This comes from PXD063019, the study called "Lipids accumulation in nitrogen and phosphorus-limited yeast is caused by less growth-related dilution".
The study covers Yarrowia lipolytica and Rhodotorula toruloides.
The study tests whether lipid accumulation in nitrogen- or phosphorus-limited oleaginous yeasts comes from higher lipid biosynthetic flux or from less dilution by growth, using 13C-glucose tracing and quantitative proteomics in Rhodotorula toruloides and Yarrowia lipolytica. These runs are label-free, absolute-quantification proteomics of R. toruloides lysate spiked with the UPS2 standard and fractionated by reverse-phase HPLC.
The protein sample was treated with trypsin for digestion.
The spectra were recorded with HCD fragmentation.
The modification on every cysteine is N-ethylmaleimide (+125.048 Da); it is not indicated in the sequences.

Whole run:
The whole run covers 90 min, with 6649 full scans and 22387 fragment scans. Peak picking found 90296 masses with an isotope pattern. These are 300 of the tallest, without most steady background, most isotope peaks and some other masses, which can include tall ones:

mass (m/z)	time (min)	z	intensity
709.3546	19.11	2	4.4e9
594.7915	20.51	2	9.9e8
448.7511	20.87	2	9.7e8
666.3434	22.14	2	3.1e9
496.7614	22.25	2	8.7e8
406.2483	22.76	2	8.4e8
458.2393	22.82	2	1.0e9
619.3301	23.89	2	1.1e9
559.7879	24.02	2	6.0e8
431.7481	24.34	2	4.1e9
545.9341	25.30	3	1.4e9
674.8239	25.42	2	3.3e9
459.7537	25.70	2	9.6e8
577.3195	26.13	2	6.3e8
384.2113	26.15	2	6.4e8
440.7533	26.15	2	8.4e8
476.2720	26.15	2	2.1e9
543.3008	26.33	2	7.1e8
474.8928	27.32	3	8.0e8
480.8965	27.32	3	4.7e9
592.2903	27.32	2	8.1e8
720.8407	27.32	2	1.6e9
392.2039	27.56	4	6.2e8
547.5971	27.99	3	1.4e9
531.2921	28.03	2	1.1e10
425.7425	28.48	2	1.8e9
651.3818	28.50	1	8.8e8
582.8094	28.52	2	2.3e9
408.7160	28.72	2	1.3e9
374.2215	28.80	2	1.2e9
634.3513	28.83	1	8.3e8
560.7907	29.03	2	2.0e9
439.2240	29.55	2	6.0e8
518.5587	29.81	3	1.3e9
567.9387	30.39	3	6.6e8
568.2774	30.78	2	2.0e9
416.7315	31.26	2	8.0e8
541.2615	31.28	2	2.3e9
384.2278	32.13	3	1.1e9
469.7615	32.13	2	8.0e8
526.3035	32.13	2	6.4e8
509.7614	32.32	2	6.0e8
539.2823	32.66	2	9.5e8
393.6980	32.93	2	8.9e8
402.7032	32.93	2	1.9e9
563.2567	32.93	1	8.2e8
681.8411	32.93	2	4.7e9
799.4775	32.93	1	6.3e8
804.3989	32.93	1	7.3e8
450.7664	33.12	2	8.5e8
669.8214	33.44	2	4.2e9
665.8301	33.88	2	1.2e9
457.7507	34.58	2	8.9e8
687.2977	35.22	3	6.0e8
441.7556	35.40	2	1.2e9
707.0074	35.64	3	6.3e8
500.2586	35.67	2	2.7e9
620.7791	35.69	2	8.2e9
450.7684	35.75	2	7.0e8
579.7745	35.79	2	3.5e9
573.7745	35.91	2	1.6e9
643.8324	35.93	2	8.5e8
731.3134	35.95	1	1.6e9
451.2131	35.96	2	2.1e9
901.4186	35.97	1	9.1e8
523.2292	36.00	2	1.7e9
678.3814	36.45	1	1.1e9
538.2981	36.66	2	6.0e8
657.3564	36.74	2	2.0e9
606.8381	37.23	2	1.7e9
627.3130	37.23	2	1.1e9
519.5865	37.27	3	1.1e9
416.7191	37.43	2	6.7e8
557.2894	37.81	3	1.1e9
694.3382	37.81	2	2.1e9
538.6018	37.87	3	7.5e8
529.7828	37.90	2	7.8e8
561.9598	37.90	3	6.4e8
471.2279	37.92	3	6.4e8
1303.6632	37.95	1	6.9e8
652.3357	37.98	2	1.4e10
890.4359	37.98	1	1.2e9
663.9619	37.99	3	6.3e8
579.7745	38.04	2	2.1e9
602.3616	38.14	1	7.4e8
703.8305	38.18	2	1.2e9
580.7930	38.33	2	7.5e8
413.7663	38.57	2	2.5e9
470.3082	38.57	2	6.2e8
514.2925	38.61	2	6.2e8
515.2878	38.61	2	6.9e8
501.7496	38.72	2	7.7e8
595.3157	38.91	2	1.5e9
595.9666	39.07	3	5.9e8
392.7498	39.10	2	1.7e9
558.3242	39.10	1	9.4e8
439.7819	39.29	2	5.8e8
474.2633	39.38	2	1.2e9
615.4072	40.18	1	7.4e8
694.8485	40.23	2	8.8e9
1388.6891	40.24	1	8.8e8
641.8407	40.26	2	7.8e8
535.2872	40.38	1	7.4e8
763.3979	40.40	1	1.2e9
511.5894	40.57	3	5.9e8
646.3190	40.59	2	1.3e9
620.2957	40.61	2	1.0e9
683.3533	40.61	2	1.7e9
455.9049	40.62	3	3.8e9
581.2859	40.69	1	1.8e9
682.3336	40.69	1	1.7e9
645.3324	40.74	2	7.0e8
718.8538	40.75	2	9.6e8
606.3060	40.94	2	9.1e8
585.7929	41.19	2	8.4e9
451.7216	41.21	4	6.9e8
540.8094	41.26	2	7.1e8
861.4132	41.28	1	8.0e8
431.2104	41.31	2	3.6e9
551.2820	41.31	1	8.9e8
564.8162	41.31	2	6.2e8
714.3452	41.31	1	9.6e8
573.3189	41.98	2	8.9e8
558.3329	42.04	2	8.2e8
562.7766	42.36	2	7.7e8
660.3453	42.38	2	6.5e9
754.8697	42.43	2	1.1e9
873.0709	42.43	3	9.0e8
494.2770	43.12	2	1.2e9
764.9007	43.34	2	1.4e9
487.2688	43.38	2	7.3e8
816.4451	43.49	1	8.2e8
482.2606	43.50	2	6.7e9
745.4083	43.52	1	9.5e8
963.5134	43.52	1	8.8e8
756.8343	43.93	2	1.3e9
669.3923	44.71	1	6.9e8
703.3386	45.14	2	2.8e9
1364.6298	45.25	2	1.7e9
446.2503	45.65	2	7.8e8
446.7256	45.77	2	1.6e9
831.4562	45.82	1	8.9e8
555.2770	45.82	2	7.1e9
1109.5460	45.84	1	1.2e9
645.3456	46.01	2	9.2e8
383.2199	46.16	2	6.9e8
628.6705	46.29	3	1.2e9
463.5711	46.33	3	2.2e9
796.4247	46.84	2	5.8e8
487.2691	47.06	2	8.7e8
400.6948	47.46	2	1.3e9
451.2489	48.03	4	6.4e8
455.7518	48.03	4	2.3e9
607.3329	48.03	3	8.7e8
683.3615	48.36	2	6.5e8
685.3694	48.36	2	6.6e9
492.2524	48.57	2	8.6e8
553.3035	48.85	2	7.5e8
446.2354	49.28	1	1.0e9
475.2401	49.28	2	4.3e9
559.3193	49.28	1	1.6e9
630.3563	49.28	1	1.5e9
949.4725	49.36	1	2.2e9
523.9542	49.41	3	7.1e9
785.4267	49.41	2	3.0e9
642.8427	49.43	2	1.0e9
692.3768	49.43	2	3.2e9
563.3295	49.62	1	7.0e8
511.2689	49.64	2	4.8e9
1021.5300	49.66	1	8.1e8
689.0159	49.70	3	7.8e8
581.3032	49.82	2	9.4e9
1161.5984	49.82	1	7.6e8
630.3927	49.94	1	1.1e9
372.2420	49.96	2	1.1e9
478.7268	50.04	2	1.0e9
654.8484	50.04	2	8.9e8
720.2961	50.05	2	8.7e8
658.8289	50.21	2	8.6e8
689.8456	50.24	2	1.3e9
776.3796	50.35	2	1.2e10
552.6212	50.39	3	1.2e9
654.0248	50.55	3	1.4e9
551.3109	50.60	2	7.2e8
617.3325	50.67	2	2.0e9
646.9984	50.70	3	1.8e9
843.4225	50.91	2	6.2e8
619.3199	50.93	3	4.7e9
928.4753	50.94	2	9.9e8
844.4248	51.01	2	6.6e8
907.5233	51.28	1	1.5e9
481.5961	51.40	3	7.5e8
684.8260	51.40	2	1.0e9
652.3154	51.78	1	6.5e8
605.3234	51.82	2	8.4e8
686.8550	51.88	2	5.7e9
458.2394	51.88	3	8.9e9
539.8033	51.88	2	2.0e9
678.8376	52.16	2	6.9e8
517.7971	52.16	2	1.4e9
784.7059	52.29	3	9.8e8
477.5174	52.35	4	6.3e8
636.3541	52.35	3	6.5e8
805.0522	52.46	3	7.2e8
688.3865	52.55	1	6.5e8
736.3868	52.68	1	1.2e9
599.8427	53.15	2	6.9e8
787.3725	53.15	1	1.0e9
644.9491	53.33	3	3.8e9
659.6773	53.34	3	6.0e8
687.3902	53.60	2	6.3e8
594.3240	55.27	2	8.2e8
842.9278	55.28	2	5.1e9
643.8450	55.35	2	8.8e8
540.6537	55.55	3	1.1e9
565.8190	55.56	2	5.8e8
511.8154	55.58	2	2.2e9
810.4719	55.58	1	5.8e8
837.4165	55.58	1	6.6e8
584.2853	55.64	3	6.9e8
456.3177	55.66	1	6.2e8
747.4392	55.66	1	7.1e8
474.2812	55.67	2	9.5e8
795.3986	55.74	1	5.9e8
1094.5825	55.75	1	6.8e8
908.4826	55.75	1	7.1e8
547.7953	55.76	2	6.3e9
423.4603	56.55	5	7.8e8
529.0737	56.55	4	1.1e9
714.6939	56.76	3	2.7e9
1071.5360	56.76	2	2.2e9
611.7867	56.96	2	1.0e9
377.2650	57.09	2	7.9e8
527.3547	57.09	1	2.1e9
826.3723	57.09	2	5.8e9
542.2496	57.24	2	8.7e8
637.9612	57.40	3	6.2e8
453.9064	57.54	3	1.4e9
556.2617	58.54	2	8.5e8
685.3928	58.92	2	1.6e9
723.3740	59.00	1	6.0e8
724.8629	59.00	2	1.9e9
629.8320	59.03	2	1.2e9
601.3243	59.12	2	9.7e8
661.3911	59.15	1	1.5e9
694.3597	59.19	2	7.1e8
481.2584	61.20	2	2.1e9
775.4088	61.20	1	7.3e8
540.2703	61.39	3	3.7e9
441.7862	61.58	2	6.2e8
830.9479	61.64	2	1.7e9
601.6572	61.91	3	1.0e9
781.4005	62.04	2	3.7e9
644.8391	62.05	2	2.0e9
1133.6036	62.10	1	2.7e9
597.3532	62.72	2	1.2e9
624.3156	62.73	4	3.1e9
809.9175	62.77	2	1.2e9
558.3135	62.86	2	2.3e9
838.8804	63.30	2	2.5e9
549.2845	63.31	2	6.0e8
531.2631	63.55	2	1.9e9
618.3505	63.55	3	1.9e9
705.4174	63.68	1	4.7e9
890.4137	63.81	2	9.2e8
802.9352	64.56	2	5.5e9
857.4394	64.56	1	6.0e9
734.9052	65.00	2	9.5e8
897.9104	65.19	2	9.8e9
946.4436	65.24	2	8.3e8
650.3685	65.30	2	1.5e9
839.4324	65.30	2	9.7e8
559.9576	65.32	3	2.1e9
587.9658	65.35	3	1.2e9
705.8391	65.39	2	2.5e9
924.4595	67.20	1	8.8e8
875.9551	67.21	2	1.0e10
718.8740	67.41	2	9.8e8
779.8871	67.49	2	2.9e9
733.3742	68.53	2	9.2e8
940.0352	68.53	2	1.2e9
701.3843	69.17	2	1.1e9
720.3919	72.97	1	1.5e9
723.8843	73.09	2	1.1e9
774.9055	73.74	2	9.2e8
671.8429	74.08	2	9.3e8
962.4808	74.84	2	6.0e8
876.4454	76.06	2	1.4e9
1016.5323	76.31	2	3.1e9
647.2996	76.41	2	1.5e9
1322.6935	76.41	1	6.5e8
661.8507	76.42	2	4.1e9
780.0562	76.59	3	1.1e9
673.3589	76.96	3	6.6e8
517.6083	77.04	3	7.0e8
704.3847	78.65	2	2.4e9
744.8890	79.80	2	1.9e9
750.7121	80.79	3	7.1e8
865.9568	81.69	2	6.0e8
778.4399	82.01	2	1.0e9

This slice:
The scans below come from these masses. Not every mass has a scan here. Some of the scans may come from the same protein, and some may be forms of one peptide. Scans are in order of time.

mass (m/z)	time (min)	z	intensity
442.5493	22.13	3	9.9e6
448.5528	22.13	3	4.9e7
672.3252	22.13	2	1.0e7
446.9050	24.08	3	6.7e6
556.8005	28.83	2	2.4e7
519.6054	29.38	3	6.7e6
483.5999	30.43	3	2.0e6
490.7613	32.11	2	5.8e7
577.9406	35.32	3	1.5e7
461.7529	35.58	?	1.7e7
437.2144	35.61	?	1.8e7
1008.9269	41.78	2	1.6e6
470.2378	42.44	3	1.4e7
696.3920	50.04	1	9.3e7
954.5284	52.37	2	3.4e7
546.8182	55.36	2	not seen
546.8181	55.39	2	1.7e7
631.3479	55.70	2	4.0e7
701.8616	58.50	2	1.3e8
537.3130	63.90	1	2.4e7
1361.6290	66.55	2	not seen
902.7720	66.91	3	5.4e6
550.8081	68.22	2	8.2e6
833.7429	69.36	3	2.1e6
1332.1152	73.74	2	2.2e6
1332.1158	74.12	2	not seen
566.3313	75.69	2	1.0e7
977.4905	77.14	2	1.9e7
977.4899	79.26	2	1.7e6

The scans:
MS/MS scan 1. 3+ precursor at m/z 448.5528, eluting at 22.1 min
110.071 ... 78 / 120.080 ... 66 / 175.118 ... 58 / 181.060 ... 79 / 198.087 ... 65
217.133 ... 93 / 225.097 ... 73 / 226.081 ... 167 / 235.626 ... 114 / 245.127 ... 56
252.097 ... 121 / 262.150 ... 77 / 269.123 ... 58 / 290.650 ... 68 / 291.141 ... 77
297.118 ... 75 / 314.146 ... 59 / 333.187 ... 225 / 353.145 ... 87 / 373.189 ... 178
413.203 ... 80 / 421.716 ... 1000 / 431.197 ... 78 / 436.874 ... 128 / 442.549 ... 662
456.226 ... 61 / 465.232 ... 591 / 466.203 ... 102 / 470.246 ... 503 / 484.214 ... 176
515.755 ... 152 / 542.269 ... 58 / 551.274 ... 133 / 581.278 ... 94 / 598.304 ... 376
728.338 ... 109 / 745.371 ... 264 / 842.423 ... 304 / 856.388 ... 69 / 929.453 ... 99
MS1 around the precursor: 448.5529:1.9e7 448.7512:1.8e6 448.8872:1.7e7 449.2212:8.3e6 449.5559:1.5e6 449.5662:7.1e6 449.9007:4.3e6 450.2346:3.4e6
Best match: QNATSPFQHASR (almost certain, 99%)
Ions assigned:
421.716  y7 2+
442.549  p-H2O 3+
465.232  y8 2+
470.246  y4
598.304  y5
842.423  y7
745.371  y6
333.187  y3
373.189  y6 2+
484.214  b5-H2O
226.081  b2-NH3
515.755  y9 2+
551.274  y10 2+
235.626  y4 2+
728.338  b7-H2O
929.453  y8
581.278  internal-PFQHA
413.203  y7-NH3 2+
110.071  H immonium
291.141  y5-NH3 2+
262.150  y2
297.118  b3-NH3
225.097  b2-H2O
856.388  b8-H2O
290.650  y5-H2O 2+
120.080  F immonium
456.226  y8-H2O 2+
314.146  b3
175.118  y1
542.269  y10-H2O 2+
245.127  y2-NH3

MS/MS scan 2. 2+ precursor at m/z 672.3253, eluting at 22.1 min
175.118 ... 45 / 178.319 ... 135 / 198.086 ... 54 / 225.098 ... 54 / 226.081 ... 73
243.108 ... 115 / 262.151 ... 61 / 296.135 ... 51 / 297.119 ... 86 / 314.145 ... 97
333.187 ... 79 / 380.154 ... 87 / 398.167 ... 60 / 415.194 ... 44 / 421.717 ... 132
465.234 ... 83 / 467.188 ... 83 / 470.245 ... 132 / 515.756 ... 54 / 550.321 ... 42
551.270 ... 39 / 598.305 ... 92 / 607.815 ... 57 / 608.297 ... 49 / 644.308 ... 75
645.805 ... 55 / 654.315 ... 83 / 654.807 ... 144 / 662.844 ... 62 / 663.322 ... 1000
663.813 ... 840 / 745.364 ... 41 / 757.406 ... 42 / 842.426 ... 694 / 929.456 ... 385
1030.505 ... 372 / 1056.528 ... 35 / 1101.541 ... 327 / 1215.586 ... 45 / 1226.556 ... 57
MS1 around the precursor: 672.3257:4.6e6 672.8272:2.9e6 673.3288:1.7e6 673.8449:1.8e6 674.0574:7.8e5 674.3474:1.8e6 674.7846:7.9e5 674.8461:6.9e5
The same neutral mass as scan 1, at another charge and at about the same time. Shared peaks include that scan's y4, y5, y7, y7 2+, y8, y8 2+, y9 2+ and y10 2+.
Best match: QNATSPFQHASR (almost certain, 99%)
Ions assigned:
663.322  p-H2O 2+
663.813  p-NH3 2+
842.426  y7
929.456  y8
1030.505  y9
1101.541  y10
470.245  y4
421.717  y7 2+
243.108  b2
314.145  b3
598.305  y5
297.119  b3-NH3
465.234  y8 2+
333.187  y3
226.081  b2-NH3
262.151  y2
398.167  b4-NH3
225.098  b2-H2O
515.756  y9 2+
296.135  b3-H2O
608.297  y11 2+
1215.586  y11
175.118  y1
415.194  b4
551.270  y10 2+

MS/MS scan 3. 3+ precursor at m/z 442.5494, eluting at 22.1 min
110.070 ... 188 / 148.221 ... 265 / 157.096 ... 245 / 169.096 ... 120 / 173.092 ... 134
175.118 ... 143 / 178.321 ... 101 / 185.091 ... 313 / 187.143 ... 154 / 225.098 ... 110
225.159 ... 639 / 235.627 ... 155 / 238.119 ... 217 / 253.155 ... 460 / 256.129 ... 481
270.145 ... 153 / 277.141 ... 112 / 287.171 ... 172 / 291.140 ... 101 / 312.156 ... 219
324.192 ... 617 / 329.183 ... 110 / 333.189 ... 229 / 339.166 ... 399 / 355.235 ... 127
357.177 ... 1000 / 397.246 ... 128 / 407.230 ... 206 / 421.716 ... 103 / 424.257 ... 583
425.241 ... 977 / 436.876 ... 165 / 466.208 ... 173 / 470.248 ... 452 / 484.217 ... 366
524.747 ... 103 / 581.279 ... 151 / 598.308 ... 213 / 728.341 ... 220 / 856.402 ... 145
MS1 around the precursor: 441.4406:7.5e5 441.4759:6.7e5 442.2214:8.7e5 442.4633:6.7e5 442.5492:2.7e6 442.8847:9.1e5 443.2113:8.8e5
Compared with scan 2, the neutral mass is about 18.01 Da lighter. Shared peaks include scan 2's y1, y3, y4, y5 and y7 2+.
Best match: QNAT(-18.01)SPFQHASR (about even, 55%) or QNATS(-18.01)PFQHASR (less likely, 30%)
Ions assigned, taking the likeliest candidate:
470.248  y4
339.166  internal-AT(-18.01)SP
484.217  b5
333.189  y3
728.341  b7
598.308  y5
110.070  H immonium
466.208  b5-H2O
436.876  p-NH3 3+
235.627  y4 2+
581.279  b6
856.402  b8
175.118  y1
225.098  b2-H2O
421.716  y7 2+
291.140  y5-NH3 2+

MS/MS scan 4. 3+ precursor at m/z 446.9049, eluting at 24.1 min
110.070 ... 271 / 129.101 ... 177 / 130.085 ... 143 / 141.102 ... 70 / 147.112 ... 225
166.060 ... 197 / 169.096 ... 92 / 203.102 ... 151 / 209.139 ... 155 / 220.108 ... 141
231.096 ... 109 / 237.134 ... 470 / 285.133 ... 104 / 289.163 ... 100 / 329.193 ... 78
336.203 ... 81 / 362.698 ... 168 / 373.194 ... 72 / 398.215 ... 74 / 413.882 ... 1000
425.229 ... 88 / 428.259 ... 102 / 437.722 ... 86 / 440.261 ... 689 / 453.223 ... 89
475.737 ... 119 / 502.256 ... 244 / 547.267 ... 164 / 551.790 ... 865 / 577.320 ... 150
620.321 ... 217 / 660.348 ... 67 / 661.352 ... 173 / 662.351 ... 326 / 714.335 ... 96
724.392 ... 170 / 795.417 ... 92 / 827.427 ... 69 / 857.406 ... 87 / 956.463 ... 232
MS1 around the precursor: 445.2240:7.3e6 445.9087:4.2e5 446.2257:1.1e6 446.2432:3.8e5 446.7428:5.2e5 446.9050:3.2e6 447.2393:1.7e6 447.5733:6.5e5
Best match: VHVVDRDEIEK (almost certain, 99%)
Ions assigned:
413.882  y10 3+
551.790  y9 2+
237.134  b2
110.070  H immonium
502.256  y8 2+
147.112  y1
620.321  y10 2+
129.101  y1-H2O
209.139  a2
130.085  y1-NH3
475.737  b8 2+
336.203  b3

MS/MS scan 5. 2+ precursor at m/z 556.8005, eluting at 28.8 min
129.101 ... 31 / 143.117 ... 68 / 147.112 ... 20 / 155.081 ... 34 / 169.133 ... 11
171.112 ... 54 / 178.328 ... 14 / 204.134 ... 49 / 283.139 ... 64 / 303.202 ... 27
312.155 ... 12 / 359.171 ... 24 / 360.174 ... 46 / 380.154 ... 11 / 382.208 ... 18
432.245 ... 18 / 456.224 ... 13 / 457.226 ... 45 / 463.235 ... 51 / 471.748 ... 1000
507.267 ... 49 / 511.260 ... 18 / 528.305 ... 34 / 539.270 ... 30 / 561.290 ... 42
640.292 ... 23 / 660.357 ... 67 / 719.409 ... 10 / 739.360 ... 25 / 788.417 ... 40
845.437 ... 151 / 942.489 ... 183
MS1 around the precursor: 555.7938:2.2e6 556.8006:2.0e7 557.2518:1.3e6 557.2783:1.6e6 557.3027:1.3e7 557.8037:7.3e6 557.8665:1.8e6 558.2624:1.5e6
Best match: VAPGQVEEVGK (almost certain, 99%)
Ions assigned:
471.748  y9 2+
942.489  y9
845.437  y8
143.117  a2
660.357  y6
283.139  internal-PGQ
171.112  b2
463.235  y9-NH3 2+
507.267  y10 2+
204.134  y2
457.226  internal-VEEV
561.290  y5
788.417  y7
155.081  internal-PG
129.101  y1-H2O
303.202  y3
640.292  internal-PGQVEE
147.112  y1
432.245  y4
382.208  internal-PGQV

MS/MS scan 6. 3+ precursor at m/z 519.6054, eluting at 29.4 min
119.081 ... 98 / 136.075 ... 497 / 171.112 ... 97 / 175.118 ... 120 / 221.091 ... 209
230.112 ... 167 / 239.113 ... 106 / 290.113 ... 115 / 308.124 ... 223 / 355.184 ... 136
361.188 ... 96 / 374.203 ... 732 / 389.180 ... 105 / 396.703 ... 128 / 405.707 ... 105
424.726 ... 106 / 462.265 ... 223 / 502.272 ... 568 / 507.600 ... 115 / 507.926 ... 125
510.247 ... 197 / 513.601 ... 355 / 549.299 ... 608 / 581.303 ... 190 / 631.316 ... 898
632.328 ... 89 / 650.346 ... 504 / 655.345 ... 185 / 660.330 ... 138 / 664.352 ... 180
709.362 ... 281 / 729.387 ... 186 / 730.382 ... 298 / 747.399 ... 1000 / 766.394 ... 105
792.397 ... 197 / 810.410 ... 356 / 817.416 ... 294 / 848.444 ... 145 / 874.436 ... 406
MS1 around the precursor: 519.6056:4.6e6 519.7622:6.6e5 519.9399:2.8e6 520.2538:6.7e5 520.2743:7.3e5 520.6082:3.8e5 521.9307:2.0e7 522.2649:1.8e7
Best match: TQTHLQTPTSSSIR (almost certain, 99%)
Ions assigned:
747.399  y7
374.203  y7 2+
549.299  y5
650.346  y6
810.410  b7
513.601  p-H2O 3+
709.362  b6
462.265  y4
792.397  b7-H2O
581.303  b5
729.387  y7-H2O
655.345  y12-H2O 2+
664.352  y12 2+
230.112  b2
848.444  y8
355.184  b6 2+
396.703  b7-H2O 2+
175.118  y1
239.113  internal-TH
424.726  y8 2+
405.707  b7 2+
632.328  y6-H2O

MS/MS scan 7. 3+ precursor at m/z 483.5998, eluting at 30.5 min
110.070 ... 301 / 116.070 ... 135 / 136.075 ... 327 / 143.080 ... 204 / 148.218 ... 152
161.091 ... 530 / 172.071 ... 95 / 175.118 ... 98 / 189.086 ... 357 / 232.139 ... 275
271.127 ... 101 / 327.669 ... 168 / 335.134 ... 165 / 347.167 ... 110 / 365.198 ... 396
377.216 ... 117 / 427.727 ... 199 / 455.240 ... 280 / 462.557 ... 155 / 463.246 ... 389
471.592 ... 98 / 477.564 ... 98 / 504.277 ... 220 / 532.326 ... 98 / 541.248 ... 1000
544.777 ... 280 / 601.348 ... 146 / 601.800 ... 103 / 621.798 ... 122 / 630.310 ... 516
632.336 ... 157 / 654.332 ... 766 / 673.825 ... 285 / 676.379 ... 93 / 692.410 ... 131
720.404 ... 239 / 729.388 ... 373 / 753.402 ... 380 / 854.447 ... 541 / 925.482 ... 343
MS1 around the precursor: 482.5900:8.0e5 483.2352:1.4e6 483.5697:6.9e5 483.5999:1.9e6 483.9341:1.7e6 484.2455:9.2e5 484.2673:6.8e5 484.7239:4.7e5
Best match: RVIYSTPQTVER (highly likely, 90%)
Ions assigned:
365.198  y6 2+
729.388  y6
136.075  Y immonium
720.404  b6
504.277  y4
632.336  y5
601.348  b5-H2O
692.410  a6
175.118  y1
532.326  b4

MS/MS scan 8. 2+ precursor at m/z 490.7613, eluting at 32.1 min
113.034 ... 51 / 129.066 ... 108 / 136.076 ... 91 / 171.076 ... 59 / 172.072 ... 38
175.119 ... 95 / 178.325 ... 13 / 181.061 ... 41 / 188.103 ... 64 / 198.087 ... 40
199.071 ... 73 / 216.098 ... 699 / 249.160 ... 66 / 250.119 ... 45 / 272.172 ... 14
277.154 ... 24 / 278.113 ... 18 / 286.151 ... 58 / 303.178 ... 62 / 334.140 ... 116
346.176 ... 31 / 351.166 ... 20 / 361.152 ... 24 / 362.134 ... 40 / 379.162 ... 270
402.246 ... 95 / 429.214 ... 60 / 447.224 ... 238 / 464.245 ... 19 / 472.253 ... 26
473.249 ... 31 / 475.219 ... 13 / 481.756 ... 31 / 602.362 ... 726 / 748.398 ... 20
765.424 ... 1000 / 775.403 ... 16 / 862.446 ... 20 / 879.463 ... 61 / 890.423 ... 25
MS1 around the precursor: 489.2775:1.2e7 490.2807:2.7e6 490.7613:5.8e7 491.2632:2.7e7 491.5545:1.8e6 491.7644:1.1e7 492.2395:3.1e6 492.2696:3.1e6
Best match: TNYISVQR (almost certain, 99%)
Ions assigned:
765.424  y6
602.362  y5
216.098  b2
379.162  b3
402.246  y3
175.119  y1
136.076  Y immonium
199.071  b2-NH3
249.160  internal-YI-CO
188.103  a2
303.178  y2
879.463  y7
286.151  y2-NH3
250.119  internal-NY-CO
198.087  b2-H2O
362.134  b3-NH3
481.756  p-H2O 2+
472.253  y4-NH3
361.152  b3-H2O
277.154  internal-YI
862.446  y7-NH3
351.166  a3
748.398  y6-NH3
278.113  internal-NY
475.219  b4-NH3

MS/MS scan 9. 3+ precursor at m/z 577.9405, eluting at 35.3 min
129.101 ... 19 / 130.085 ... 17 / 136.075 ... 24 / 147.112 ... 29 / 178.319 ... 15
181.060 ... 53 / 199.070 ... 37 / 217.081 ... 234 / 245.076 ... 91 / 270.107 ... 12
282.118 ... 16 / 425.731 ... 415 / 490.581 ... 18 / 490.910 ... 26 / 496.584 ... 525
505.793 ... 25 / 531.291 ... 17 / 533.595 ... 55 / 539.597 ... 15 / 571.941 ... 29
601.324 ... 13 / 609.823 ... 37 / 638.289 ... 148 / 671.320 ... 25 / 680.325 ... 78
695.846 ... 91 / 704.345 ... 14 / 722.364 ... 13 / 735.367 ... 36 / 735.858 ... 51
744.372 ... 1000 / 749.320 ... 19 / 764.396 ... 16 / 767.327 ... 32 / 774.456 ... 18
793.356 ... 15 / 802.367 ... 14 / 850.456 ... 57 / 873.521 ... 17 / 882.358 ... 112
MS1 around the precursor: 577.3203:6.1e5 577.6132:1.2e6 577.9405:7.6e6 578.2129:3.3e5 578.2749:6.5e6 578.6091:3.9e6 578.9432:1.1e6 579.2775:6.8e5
Best match: DEPGDRPDYRPWTK (almost certain, 99%)
Ions assigned:
744.372  y12 2+
496.584  y12 3+
425.731  y6 2+
217.081  a2
638.289  internal-PGDRPD
882.358  b8
695.846  y11 2+
245.076  b2
850.456  y6
735.858  y12-NH3 2+
609.823  y9 2+
735.367  y12-H2O 2+
767.327  b7
147.112  y1
571.941  p-H2O 3+
136.075  Y immonium
129.101  y1-H2O
749.320  b7-H2O
531.291  y4
130.085  y1-NH3
793.356  b13 2+
539.597  y13 3+
270.107  internal-PGD

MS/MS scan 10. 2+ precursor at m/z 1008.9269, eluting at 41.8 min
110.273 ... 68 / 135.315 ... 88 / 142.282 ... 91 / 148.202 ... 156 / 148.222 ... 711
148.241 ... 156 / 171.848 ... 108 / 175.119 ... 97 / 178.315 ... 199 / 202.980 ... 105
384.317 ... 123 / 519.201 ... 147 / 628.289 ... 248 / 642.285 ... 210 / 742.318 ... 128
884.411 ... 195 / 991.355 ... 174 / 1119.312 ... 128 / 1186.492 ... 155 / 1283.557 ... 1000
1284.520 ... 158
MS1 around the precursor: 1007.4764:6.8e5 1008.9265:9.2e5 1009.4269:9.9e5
Best match: DTSGASGGTPGGGMAANPAGCR (highly likely, 90%)
Ions assigned:
1283.557  y13
628.289  y5
642.285  y13 2+
884.411  y8
1186.492  y12
519.201  b6
742.318  y6
175.119  y1

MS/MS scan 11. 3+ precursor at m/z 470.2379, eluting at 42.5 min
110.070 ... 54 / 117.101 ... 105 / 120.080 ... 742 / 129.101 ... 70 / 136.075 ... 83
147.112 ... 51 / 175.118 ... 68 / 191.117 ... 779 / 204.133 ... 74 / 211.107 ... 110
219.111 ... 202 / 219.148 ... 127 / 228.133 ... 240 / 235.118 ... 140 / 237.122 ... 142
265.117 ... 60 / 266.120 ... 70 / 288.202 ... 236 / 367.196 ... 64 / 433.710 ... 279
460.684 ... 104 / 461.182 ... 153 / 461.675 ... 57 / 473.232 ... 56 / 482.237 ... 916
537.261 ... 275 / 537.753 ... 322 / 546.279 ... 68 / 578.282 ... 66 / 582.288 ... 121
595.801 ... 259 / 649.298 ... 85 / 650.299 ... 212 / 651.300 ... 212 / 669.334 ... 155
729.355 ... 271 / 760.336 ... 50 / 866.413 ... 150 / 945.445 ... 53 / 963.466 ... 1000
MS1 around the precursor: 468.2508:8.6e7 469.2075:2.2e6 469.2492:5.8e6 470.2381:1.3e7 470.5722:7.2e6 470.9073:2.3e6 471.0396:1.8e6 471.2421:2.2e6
Best match: AFVQPHFSQYGK (almost certain, 99%)
Ions assigned:
963.466  y8
482.237  y8 2+
191.117  a2
120.080  F immonium
537.753  y9-NH3 2+
433.710  y7 2+
537.261  y9-H2O 2+
729.355  y6
595.801  y10 2+
228.133  internal-VQ
219.111  b2
669.334  y11 2+
866.413  y7
235.118  internal-PH
582.288  y5
136.075  Y immonium
204.133  y2
129.101  y1-H2O
367.196  y3
473.232  y8-H2O 2+
110.070  H immonium
147.112  y1
760.336  internal-PHFSQY

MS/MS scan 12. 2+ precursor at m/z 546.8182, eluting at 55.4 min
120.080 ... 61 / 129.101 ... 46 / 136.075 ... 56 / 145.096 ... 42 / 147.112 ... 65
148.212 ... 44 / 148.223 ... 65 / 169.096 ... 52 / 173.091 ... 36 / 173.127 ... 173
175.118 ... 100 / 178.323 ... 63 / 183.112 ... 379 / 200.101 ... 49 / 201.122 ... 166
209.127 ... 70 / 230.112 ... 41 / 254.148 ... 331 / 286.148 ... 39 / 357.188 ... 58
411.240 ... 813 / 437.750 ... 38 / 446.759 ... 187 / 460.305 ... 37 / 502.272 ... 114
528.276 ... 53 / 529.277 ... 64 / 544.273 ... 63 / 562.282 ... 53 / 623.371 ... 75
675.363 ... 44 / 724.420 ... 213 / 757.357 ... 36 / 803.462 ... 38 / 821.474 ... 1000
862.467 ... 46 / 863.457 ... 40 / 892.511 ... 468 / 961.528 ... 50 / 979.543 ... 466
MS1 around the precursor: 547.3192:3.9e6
Best match: LSAPTYSIIK (almost certain, 99%)
Ions assigned:
821.474  y7
411.240  y7 2+
892.511  y8
979.543  y9
183.112  b2-H2O
254.148  b3-H2O
724.420  y6
446.759  y8 2+
173.127  a2
201.122  b2
623.371  y5
147.112  y1
136.075  Y immonium
562.282  internal-PTYSI
169.096  internal-AP
961.528  y9-H2O
129.101  y1-H2O
675.363  internal-PTYSII
803.462  y7-H2O
437.750  y8-H2O 2+

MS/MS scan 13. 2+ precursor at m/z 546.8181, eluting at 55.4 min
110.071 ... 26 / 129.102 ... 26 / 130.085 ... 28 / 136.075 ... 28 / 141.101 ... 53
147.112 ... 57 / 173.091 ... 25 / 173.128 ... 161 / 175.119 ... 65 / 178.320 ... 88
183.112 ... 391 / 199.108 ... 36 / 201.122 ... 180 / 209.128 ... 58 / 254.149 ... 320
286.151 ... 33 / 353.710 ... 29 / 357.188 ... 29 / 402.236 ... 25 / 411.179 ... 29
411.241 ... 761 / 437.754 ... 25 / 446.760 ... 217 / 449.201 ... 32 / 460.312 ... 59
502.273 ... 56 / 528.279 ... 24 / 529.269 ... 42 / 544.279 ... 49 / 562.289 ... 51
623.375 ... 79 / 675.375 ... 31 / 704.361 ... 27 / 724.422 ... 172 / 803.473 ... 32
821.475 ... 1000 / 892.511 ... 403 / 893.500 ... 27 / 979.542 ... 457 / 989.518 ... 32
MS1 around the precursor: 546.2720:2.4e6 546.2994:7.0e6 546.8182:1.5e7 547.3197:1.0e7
The same precursor as scan 12 and at about the same time. Shared peaks include scan 12's y1, y5, y6, y7, y7 2+, y8, y8 2+ and y9.
Best match: LSAPTYSIIK (almost certain, 99%)
Ions assigned:
821.475  y7
411.241  y7 2+
979.542  y9
892.511  y8
183.112  b2-H2O
254.149  b3-H2O
446.760  y8 2+
201.122  b2
724.422  y6
173.128  a2
623.375  y5
460.312  y4
147.112  y1
562.289  internal-PTYSI
199.108  internal-PT
449.201  internal-PTYS
353.710  y6-H2O 2+
130.085  y1-NH3
136.075  Y immonium
129.102  y1-H2O
402.236  y7-H2O 2+
437.754  y8-H2O 2+

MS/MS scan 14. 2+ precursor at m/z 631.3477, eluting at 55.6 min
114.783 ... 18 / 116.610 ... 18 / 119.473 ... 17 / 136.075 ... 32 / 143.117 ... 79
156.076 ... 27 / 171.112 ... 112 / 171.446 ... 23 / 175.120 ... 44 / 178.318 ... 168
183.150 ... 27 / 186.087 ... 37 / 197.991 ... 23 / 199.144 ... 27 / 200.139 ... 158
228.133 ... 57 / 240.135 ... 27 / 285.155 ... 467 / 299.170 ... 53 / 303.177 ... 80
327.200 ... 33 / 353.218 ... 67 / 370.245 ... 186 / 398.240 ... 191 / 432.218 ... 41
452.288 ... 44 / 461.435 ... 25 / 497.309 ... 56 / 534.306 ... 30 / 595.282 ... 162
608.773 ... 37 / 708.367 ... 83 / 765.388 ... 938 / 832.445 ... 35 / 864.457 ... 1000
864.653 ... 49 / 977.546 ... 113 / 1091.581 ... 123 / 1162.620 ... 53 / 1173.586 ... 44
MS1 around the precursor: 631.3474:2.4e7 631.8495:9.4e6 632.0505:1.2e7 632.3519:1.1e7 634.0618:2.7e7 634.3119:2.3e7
Best match: VANIVGLYEQR (almost certain, 99%)
Ions assigned:
864.457  y7
765.388  y6
285.155  b3
398.240  b4
370.245  a4
595.282  y4
200.139  internal-NI-CO
1091.581  y9
977.546  y8
171.112  b2
708.367  y5
303.177  y2
143.117  a2
228.133  internal-NI
497.309  b5
299.170  internal-ANI
1162.620  y10
175.120  y1
432.218  y3
186.087  internal-AN
327.200  internal-NIV
136.075  Y immonium

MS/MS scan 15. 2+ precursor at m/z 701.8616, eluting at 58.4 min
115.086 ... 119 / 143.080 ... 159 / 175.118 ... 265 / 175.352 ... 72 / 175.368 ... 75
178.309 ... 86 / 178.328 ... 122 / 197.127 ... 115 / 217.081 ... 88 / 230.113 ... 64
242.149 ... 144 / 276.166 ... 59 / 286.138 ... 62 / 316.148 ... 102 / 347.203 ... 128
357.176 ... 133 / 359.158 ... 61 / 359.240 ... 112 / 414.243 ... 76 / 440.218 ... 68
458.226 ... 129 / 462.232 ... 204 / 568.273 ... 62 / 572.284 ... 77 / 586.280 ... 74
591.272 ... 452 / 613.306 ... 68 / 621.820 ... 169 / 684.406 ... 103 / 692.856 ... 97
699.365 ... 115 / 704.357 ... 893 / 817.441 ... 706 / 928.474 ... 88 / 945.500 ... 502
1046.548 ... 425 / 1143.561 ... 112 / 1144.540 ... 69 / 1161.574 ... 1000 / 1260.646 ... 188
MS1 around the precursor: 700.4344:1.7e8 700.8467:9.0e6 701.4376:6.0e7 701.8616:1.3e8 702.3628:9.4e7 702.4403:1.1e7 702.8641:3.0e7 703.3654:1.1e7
Best match: AAVDTQLLEDATR (almost certain, 99%)
Ions assigned:
1161.574  y10
704.357  y6
817.441  y7
945.500  y8
591.272  y5
1046.548  y9
175.118  y1
462.232  y4
1260.646  y11
621.820  y11-H2O 2+
143.080  b2
242.149  b3
357.176  b4
458.226  b5
347.203  y3
115.086  a2
699.365  b7
1143.561  y10-H2O
316.148  internal-VDT
692.856  p-H2O 2+
217.081  internal-DT
928.474  y8-NH3
572.284  y10-H2O 2+
586.280  b6
1144.540  y10-NH3
440.218  b5-H2O
230.113  internal-TQ
286.138  internal-AVD
568.273  b6-H2O
276.166  y2

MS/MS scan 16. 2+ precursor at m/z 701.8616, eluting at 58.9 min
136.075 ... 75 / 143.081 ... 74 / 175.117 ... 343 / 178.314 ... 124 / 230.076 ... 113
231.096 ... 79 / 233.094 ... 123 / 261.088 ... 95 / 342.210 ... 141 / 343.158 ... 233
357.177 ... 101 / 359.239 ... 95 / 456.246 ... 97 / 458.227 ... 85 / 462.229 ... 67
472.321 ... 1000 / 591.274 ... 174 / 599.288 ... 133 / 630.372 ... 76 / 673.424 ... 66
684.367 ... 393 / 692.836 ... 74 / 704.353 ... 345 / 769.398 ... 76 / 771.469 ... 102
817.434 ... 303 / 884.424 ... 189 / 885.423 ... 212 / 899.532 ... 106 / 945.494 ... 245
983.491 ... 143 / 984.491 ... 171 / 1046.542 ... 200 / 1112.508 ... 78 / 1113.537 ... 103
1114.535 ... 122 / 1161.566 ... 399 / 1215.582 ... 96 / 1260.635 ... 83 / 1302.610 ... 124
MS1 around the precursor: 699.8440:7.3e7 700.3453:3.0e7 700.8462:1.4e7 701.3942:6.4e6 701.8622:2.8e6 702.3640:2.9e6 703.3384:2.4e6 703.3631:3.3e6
Same precursor as scan 15. The peaks in common include that scan's y4, y5, y6, y7, y8, y9, y10 and y11.
Best match: AAVDTQLLEDATR (almost certain, 99%)
Ions assigned:
1161.566  y10
704.353  y6
175.117  y1
817.434  y7
945.494  y8
1046.542  y9
591.274  y5
357.177  b4
458.227  b5
1260.635  y11
143.081  b2
462.229  y4

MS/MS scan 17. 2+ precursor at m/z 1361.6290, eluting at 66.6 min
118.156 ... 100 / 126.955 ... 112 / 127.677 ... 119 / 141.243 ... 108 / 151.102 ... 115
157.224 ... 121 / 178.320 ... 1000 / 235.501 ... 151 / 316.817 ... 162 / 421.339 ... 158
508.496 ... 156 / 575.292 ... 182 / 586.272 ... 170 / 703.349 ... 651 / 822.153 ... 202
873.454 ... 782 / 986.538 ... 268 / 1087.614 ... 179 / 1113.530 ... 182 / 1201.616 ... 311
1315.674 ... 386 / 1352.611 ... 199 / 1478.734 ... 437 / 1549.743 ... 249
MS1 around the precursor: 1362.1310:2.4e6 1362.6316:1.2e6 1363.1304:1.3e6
Best match: no peptide assigned

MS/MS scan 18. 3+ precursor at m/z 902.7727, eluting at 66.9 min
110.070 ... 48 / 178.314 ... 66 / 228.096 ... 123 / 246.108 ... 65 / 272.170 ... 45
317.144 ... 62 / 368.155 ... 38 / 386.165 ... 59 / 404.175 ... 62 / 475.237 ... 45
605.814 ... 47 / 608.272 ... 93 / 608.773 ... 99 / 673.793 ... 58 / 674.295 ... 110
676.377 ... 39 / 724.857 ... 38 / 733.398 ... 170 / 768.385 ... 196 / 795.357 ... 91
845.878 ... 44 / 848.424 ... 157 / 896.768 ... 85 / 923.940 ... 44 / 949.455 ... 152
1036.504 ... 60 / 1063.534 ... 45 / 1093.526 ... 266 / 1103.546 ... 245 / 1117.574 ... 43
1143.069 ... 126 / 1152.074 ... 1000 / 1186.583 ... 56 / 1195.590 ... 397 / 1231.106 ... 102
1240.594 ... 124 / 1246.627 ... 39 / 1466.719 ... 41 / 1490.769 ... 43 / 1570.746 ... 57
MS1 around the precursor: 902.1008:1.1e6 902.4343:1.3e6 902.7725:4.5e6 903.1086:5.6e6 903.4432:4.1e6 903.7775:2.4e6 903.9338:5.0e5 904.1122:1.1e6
Best match: SSAASPPAARPDASSLFGSTN(+0.98)GFASVPR (highly likely, 90%)
Ions assigned:
1152.074  y23 2+
1195.590  y24 2+
1093.526  y11
1103.546  y22 2+
733.398  y7
848.424  y8
1143.069  y23-H2O 2+
1240.594  y12
228.096  b3-H2O
1231.106  y25 2+
896.768  p-H2O 3+
246.108  b3
404.175  b5
317.144  b4
1036.504  y10
386.165  b5-H2O
1186.583  y24-H2O 2+
272.170  y2
475.237  y9 2+
1466.719  b16
676.377  y6
724.857  b16-H2O 2+

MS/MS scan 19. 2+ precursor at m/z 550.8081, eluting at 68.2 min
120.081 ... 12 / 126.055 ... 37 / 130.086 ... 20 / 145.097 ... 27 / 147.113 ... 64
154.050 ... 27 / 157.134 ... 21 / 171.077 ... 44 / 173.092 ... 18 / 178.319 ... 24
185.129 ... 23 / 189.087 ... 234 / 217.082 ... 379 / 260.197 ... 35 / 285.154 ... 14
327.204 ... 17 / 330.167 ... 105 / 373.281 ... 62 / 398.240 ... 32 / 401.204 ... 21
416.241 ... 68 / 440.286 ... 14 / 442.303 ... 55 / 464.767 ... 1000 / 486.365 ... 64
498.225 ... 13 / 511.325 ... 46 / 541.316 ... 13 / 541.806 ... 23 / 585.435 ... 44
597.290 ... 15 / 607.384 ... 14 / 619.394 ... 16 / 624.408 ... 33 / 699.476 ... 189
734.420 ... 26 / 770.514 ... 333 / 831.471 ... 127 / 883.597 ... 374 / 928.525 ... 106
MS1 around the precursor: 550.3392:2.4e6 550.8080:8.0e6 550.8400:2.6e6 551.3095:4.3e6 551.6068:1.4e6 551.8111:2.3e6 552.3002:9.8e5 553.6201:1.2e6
Best match: ATPPDLLAFR (highly likely, 90%)
Ions assigned:
464.767  y8 2+
831.471  y7
928.525  y8
416.241  y7 2+
145.097  a2
734.420  y6
541.806  p-H2O 2+
173.092  b2
619.394  y5
120.081  F immonium
Looks chimeric with: SELANVILIK [z=2] - y1 147.113, b2 217.082, y2 260.197, b3 330.167, y3 373.281, b4 401.204, y4 486.365, y5 585.435, y6 699.476, y7 770.514, y8 883.597

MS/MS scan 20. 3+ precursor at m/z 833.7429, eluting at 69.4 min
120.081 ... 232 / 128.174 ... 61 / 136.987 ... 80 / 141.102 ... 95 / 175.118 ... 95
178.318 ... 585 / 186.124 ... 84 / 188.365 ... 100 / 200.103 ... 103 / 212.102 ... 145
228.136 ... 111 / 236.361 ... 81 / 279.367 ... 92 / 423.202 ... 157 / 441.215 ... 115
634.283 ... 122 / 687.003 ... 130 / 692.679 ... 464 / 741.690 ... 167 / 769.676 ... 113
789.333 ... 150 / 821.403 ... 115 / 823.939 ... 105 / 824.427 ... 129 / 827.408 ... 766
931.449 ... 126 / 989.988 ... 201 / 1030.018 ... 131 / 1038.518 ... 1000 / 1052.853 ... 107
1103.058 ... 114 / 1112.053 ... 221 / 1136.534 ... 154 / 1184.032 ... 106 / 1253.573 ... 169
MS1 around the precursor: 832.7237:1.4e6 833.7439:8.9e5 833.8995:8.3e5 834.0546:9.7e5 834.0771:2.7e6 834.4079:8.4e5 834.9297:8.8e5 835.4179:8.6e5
Best match: no reliable match

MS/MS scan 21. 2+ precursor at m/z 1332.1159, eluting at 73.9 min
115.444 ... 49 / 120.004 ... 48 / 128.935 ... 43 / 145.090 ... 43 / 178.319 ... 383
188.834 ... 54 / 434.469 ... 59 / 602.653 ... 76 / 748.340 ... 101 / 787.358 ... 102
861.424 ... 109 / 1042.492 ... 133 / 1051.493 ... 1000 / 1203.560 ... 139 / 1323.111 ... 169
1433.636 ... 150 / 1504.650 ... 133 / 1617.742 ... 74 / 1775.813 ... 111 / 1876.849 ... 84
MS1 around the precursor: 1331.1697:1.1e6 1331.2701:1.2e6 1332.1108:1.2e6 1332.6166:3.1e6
Best match: FGLDEPGATGTLADDGGEVLNEQAMR (about even, 60%) or FGLDEPGATGTIADDGGEVLNEQAMR (less likely, 30%)
Ions assigned, taking the likeliest candidate:
1051.493  y21 2+
1323.111  p-H2O 2+
1433.636  y13
1203.560  y11
1504.650  y14
1042.492  y21-H2O 2+
1775.813  y17
861.424  y7
787.358  b8
748.340  y6
1876.849  y18
1617.742  y15

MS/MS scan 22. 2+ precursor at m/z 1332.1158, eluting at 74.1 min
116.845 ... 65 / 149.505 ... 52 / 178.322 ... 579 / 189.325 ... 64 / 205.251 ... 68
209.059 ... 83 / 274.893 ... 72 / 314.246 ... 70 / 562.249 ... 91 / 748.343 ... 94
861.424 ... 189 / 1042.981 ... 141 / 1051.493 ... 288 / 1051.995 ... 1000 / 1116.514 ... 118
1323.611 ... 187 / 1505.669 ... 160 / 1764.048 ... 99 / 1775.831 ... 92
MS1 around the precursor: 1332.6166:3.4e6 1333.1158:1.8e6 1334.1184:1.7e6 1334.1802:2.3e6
Best match: FGLDEPGATGTLADDGGEVLNEQAMR (about even, 40%) or FGLDEPGATGTIADDGGEVLNEQAMR (less likely, 20%)
Ions assigned, taking the likeliest candidate:
1051.493  y21 2+
861.424  y7
1323.611  p-NH3 2+
1042.981  y21-NH3 2+
748.343  y6
1775.831  y17
562.249  b5

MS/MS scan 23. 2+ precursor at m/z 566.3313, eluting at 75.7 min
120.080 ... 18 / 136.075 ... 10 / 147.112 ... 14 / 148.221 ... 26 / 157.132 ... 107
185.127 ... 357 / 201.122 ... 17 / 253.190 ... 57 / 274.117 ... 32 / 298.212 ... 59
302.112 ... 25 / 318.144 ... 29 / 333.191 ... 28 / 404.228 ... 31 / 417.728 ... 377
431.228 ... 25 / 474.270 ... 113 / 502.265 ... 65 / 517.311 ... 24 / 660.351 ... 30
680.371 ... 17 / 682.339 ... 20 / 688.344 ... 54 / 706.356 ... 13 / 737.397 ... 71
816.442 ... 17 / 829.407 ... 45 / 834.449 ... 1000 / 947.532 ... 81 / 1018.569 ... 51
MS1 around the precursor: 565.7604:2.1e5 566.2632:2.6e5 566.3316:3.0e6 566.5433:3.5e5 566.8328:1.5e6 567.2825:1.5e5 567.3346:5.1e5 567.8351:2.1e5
Best match: IAIPGYLAWK (almost certain, 99%)
Ions assigned:
834.449  y7
417.728  y7 2+
185.127  b2
474.270  y8 2+
157.132  a2
947.532  y8
737.397  y6
502.265  internal-PGYLA
298.212  b3
688.344  internal-PGYLAW
1018.569  y9
404.228  y3
318.144  internal-PGY
333.191  y2
431.228  internal-IPGY
517.311  y4
680.371  y5
147.112  y1
136.075  Y immonium

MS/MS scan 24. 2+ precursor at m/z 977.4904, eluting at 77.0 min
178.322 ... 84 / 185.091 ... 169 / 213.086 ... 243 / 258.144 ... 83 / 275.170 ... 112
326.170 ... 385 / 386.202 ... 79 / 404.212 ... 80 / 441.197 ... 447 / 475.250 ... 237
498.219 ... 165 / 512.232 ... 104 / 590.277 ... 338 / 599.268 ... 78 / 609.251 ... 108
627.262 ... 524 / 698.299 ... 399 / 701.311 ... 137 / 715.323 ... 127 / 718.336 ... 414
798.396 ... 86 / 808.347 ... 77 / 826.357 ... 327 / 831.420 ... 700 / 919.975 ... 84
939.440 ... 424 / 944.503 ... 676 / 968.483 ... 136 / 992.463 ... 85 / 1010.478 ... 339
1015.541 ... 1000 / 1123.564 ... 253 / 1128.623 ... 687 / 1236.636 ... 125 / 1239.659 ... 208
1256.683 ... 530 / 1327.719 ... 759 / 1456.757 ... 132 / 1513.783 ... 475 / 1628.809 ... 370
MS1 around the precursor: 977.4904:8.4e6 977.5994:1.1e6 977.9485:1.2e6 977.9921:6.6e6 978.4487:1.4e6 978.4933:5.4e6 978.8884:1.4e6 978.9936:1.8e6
Best match: DPLDGEAQLALLQDAEQK (almost certain, 99%)
Ions assigned:
1015.541  y9
1327.719  y12
831.420  y7
1128.623  y10
944.503  y8
1256.683  y11
627.262  b6
1513.783  y14
441.197  b4
939.440  b9
718.336  y6
698.299  b7
326.170  b3
1628.809  y15
1010.478  b10
590.277  y5
826.357  b8
1123.564  b11
213.086  b2
475.250  y4
1239.659  y11-NH3
185.091  a2
498.219  b5
701.311  y6-NH3
968.483  p-H2O 2+
1456.757  y13
1236.636  b12
275.170  y2
609.251  b6-H2O
512.232  internal-PLDGE
992.463  b10-H2O
919.975  y17 2+
258.144  y2-NH3
404.212  y3
386.202  y3-H2O
599.268  a6
808.347  b8-H2O

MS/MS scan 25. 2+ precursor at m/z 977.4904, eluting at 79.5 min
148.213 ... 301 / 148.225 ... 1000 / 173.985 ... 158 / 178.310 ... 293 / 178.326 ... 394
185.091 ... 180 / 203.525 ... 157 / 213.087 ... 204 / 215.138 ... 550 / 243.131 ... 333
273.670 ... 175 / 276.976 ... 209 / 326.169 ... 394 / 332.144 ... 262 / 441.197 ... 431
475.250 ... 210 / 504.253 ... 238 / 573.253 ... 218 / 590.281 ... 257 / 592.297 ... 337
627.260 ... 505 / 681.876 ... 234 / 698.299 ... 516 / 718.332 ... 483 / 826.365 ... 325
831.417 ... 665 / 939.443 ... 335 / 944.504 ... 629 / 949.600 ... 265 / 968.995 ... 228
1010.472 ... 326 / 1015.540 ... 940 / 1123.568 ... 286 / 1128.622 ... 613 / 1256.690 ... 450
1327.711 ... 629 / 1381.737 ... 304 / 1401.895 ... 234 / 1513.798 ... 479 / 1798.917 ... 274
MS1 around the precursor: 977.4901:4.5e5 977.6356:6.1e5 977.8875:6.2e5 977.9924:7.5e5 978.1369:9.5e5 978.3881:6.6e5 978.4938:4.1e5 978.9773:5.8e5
Same precursor as scan 24, but 2 min later. Shared peaks include scan 24's y6, y7, y8, y9, y10, y11, y12 and y14.
Best match: DPLDGEAQLALLQDAEQK (almost certain, 99%)
Ions assigned:
1015.540  y9
831.417  y7
1327.711  y12
944.504  y8
1128.622  y10
698.299  b7
627.260  b6
718.332  y6
1513.798  y14
1256.690  y11
441.197  b4
326.169  b3
939.443  b9
1010.472  b10
826.365  b8
1123.568  b11
590.281  y5
573.253  y5-NH3
475.250  y4
213.087  b2
185.091  a2

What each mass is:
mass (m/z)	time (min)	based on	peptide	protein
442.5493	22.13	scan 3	QNAT(-18.01)SPFQHASR (site uncertain)	BY PROTMAP: gi|342321297|gb|EGU13231.1| putative Transporter [Rhodotorula glutinis ATCC 204091] (A0A0K3CJN8)
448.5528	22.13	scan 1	QNATSPFQHASR	BY PROTMAP: gi|342321297|gb|EGU13231.1| putative Transporter [Rhodotorula glutinis ATCC 204091] (A0A0K3CJN8)
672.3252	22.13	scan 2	QNATSPFQHASR	BY PROTMAP: gi|342321297|gb|EGU13231.1| putative Transporter [Rhodotorula glutinis ATCC 204091] (A0A0K3CJN8)
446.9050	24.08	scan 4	VHVVDRDEIEK	Proteophosphoglycan ppg1 (A0A0K3C8M9)
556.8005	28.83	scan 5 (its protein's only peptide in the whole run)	VAPGQVEEVGK	BY PROTMAP: gi|647394255|emb|CDR35483.1| RHTO0S01e00254g1_1 [Rhodosporidium toruloides] (A0A0K3CLQ3) (rests on one peptide)
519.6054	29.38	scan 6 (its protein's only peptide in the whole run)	TQTHLQTPTSSSIR	DNA mismatch repair protein PMS1 (A0A0K3CBN2) (rests on one peptide)
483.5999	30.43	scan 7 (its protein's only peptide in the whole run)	RVIYSTPQTVER	ATP-dependent DNA helicase (A0A061AF11) (rests on one peptide)
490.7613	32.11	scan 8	TNYISVQR	BY PROTMAP: gi|342321297|gb|EGU13231.1| putative Transporter [Rhodotorula glutinis ATCC 204091] (A0A0K3CJN8)
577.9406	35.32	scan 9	DEPGDRPDYRPWTK	Uncharacterized protein (A0A0K3CL95)
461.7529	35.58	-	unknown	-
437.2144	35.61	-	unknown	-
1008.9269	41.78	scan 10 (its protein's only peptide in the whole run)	DTSGASGGTPGGGMAANPAGCR	Uncharacterized protein (A0A2T0A4B2) (rests on one peptide)
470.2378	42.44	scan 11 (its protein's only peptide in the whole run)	AFVQPHFSQYGK	Acyl-CoA dehydrogenase/oxidase, N-terminal and middle domain-containing protein (A0A0K3CKX0) (rests on one peptide)
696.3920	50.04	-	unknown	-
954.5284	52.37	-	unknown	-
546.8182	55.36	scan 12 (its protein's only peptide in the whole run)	LSAPTYSIIK	adenine phosphoribosyltransferase (A0A511KG62) (rests on one peptide)
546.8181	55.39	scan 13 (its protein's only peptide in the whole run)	LSAPTYSIIK	adenine phosphoribosyltransferase (A0A511KG62) (rests on one peptide)
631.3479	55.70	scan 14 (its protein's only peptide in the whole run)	VANIVGLYEQR	Rho-GAP domain-containing protein (A0A0K3C6L9) (rests on one peptide)
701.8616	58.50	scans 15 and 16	AAVDTQLLEDATR	LSM complex subunit LSm2 (A0A0K3CCF5)
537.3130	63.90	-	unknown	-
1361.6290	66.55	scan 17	unknown	-
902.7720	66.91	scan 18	SSAASPPAARPDASSLFGSTN(+0.98)GFASVPR	BY PROTMAP: gi|342321297|gb|EGU13231.1| putative Transporter [Rhodotorula glutinis ATCC 204091] (A0A0K3CJN8)
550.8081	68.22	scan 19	ATPPDLLAFR	Uncharacterized protein (A0A0K3CL95)
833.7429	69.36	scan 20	unknown	-
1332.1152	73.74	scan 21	FGLDEPGATGTLADDGGEVLNEQAMR (I or L uncertain)	Uncharacterized protein (A0A0K3CL95)
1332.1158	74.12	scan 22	FGLDEPGATGTLADDGGEVLNEQAMR (only a guess)	Uncharacterized protein (A0A0K3CL95), if the peptide is right
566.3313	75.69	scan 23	IAIPGYLAWK	Proteophosphoglycan ppg1 (A0A0K3C8M9)
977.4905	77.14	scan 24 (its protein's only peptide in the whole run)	DPLDGEAQLALLQDAEQK	mRNA 3'-end-processing protein RNA14 (A0A0K3C5W3) (rests on one peptide)
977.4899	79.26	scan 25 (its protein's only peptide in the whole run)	DPLDGEAQLALLQDAEQK	mRNA 3'-end-processing protein RNA14 (A0A0K3C5W3) (rests on one peptide)

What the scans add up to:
- Scans 1, 2, 3, 8 and 18: 3 peptides of BY PROTMAP: gi|342321297|gb|EGU13231.1| putative Transporter [Rhodotorula glutinis ATCC 204091] (FGENESH: predicted gene_9.355, A0A0K3CJN8). These scans cover residues 726-733, 1333-1360 and 1388-1399 of its 2200 residues.
- Scans 4 and 23: 2 peptides of Proteophosphoglycan ppg1 (FGENESH: predicted gene_1.696, A0A0K3C8M9). These scans cover residues 51-61 and 228-237 of its 278 residues.
- Scans 9, 19 and 21: 3 peptides of Uncharacterized protein (FGENESH: predicted gene_9.432, A0A0K3CL95). These scans cover residues 409-432 and 1267-1292 of its 1384 residues. Scan 22 may belong here too.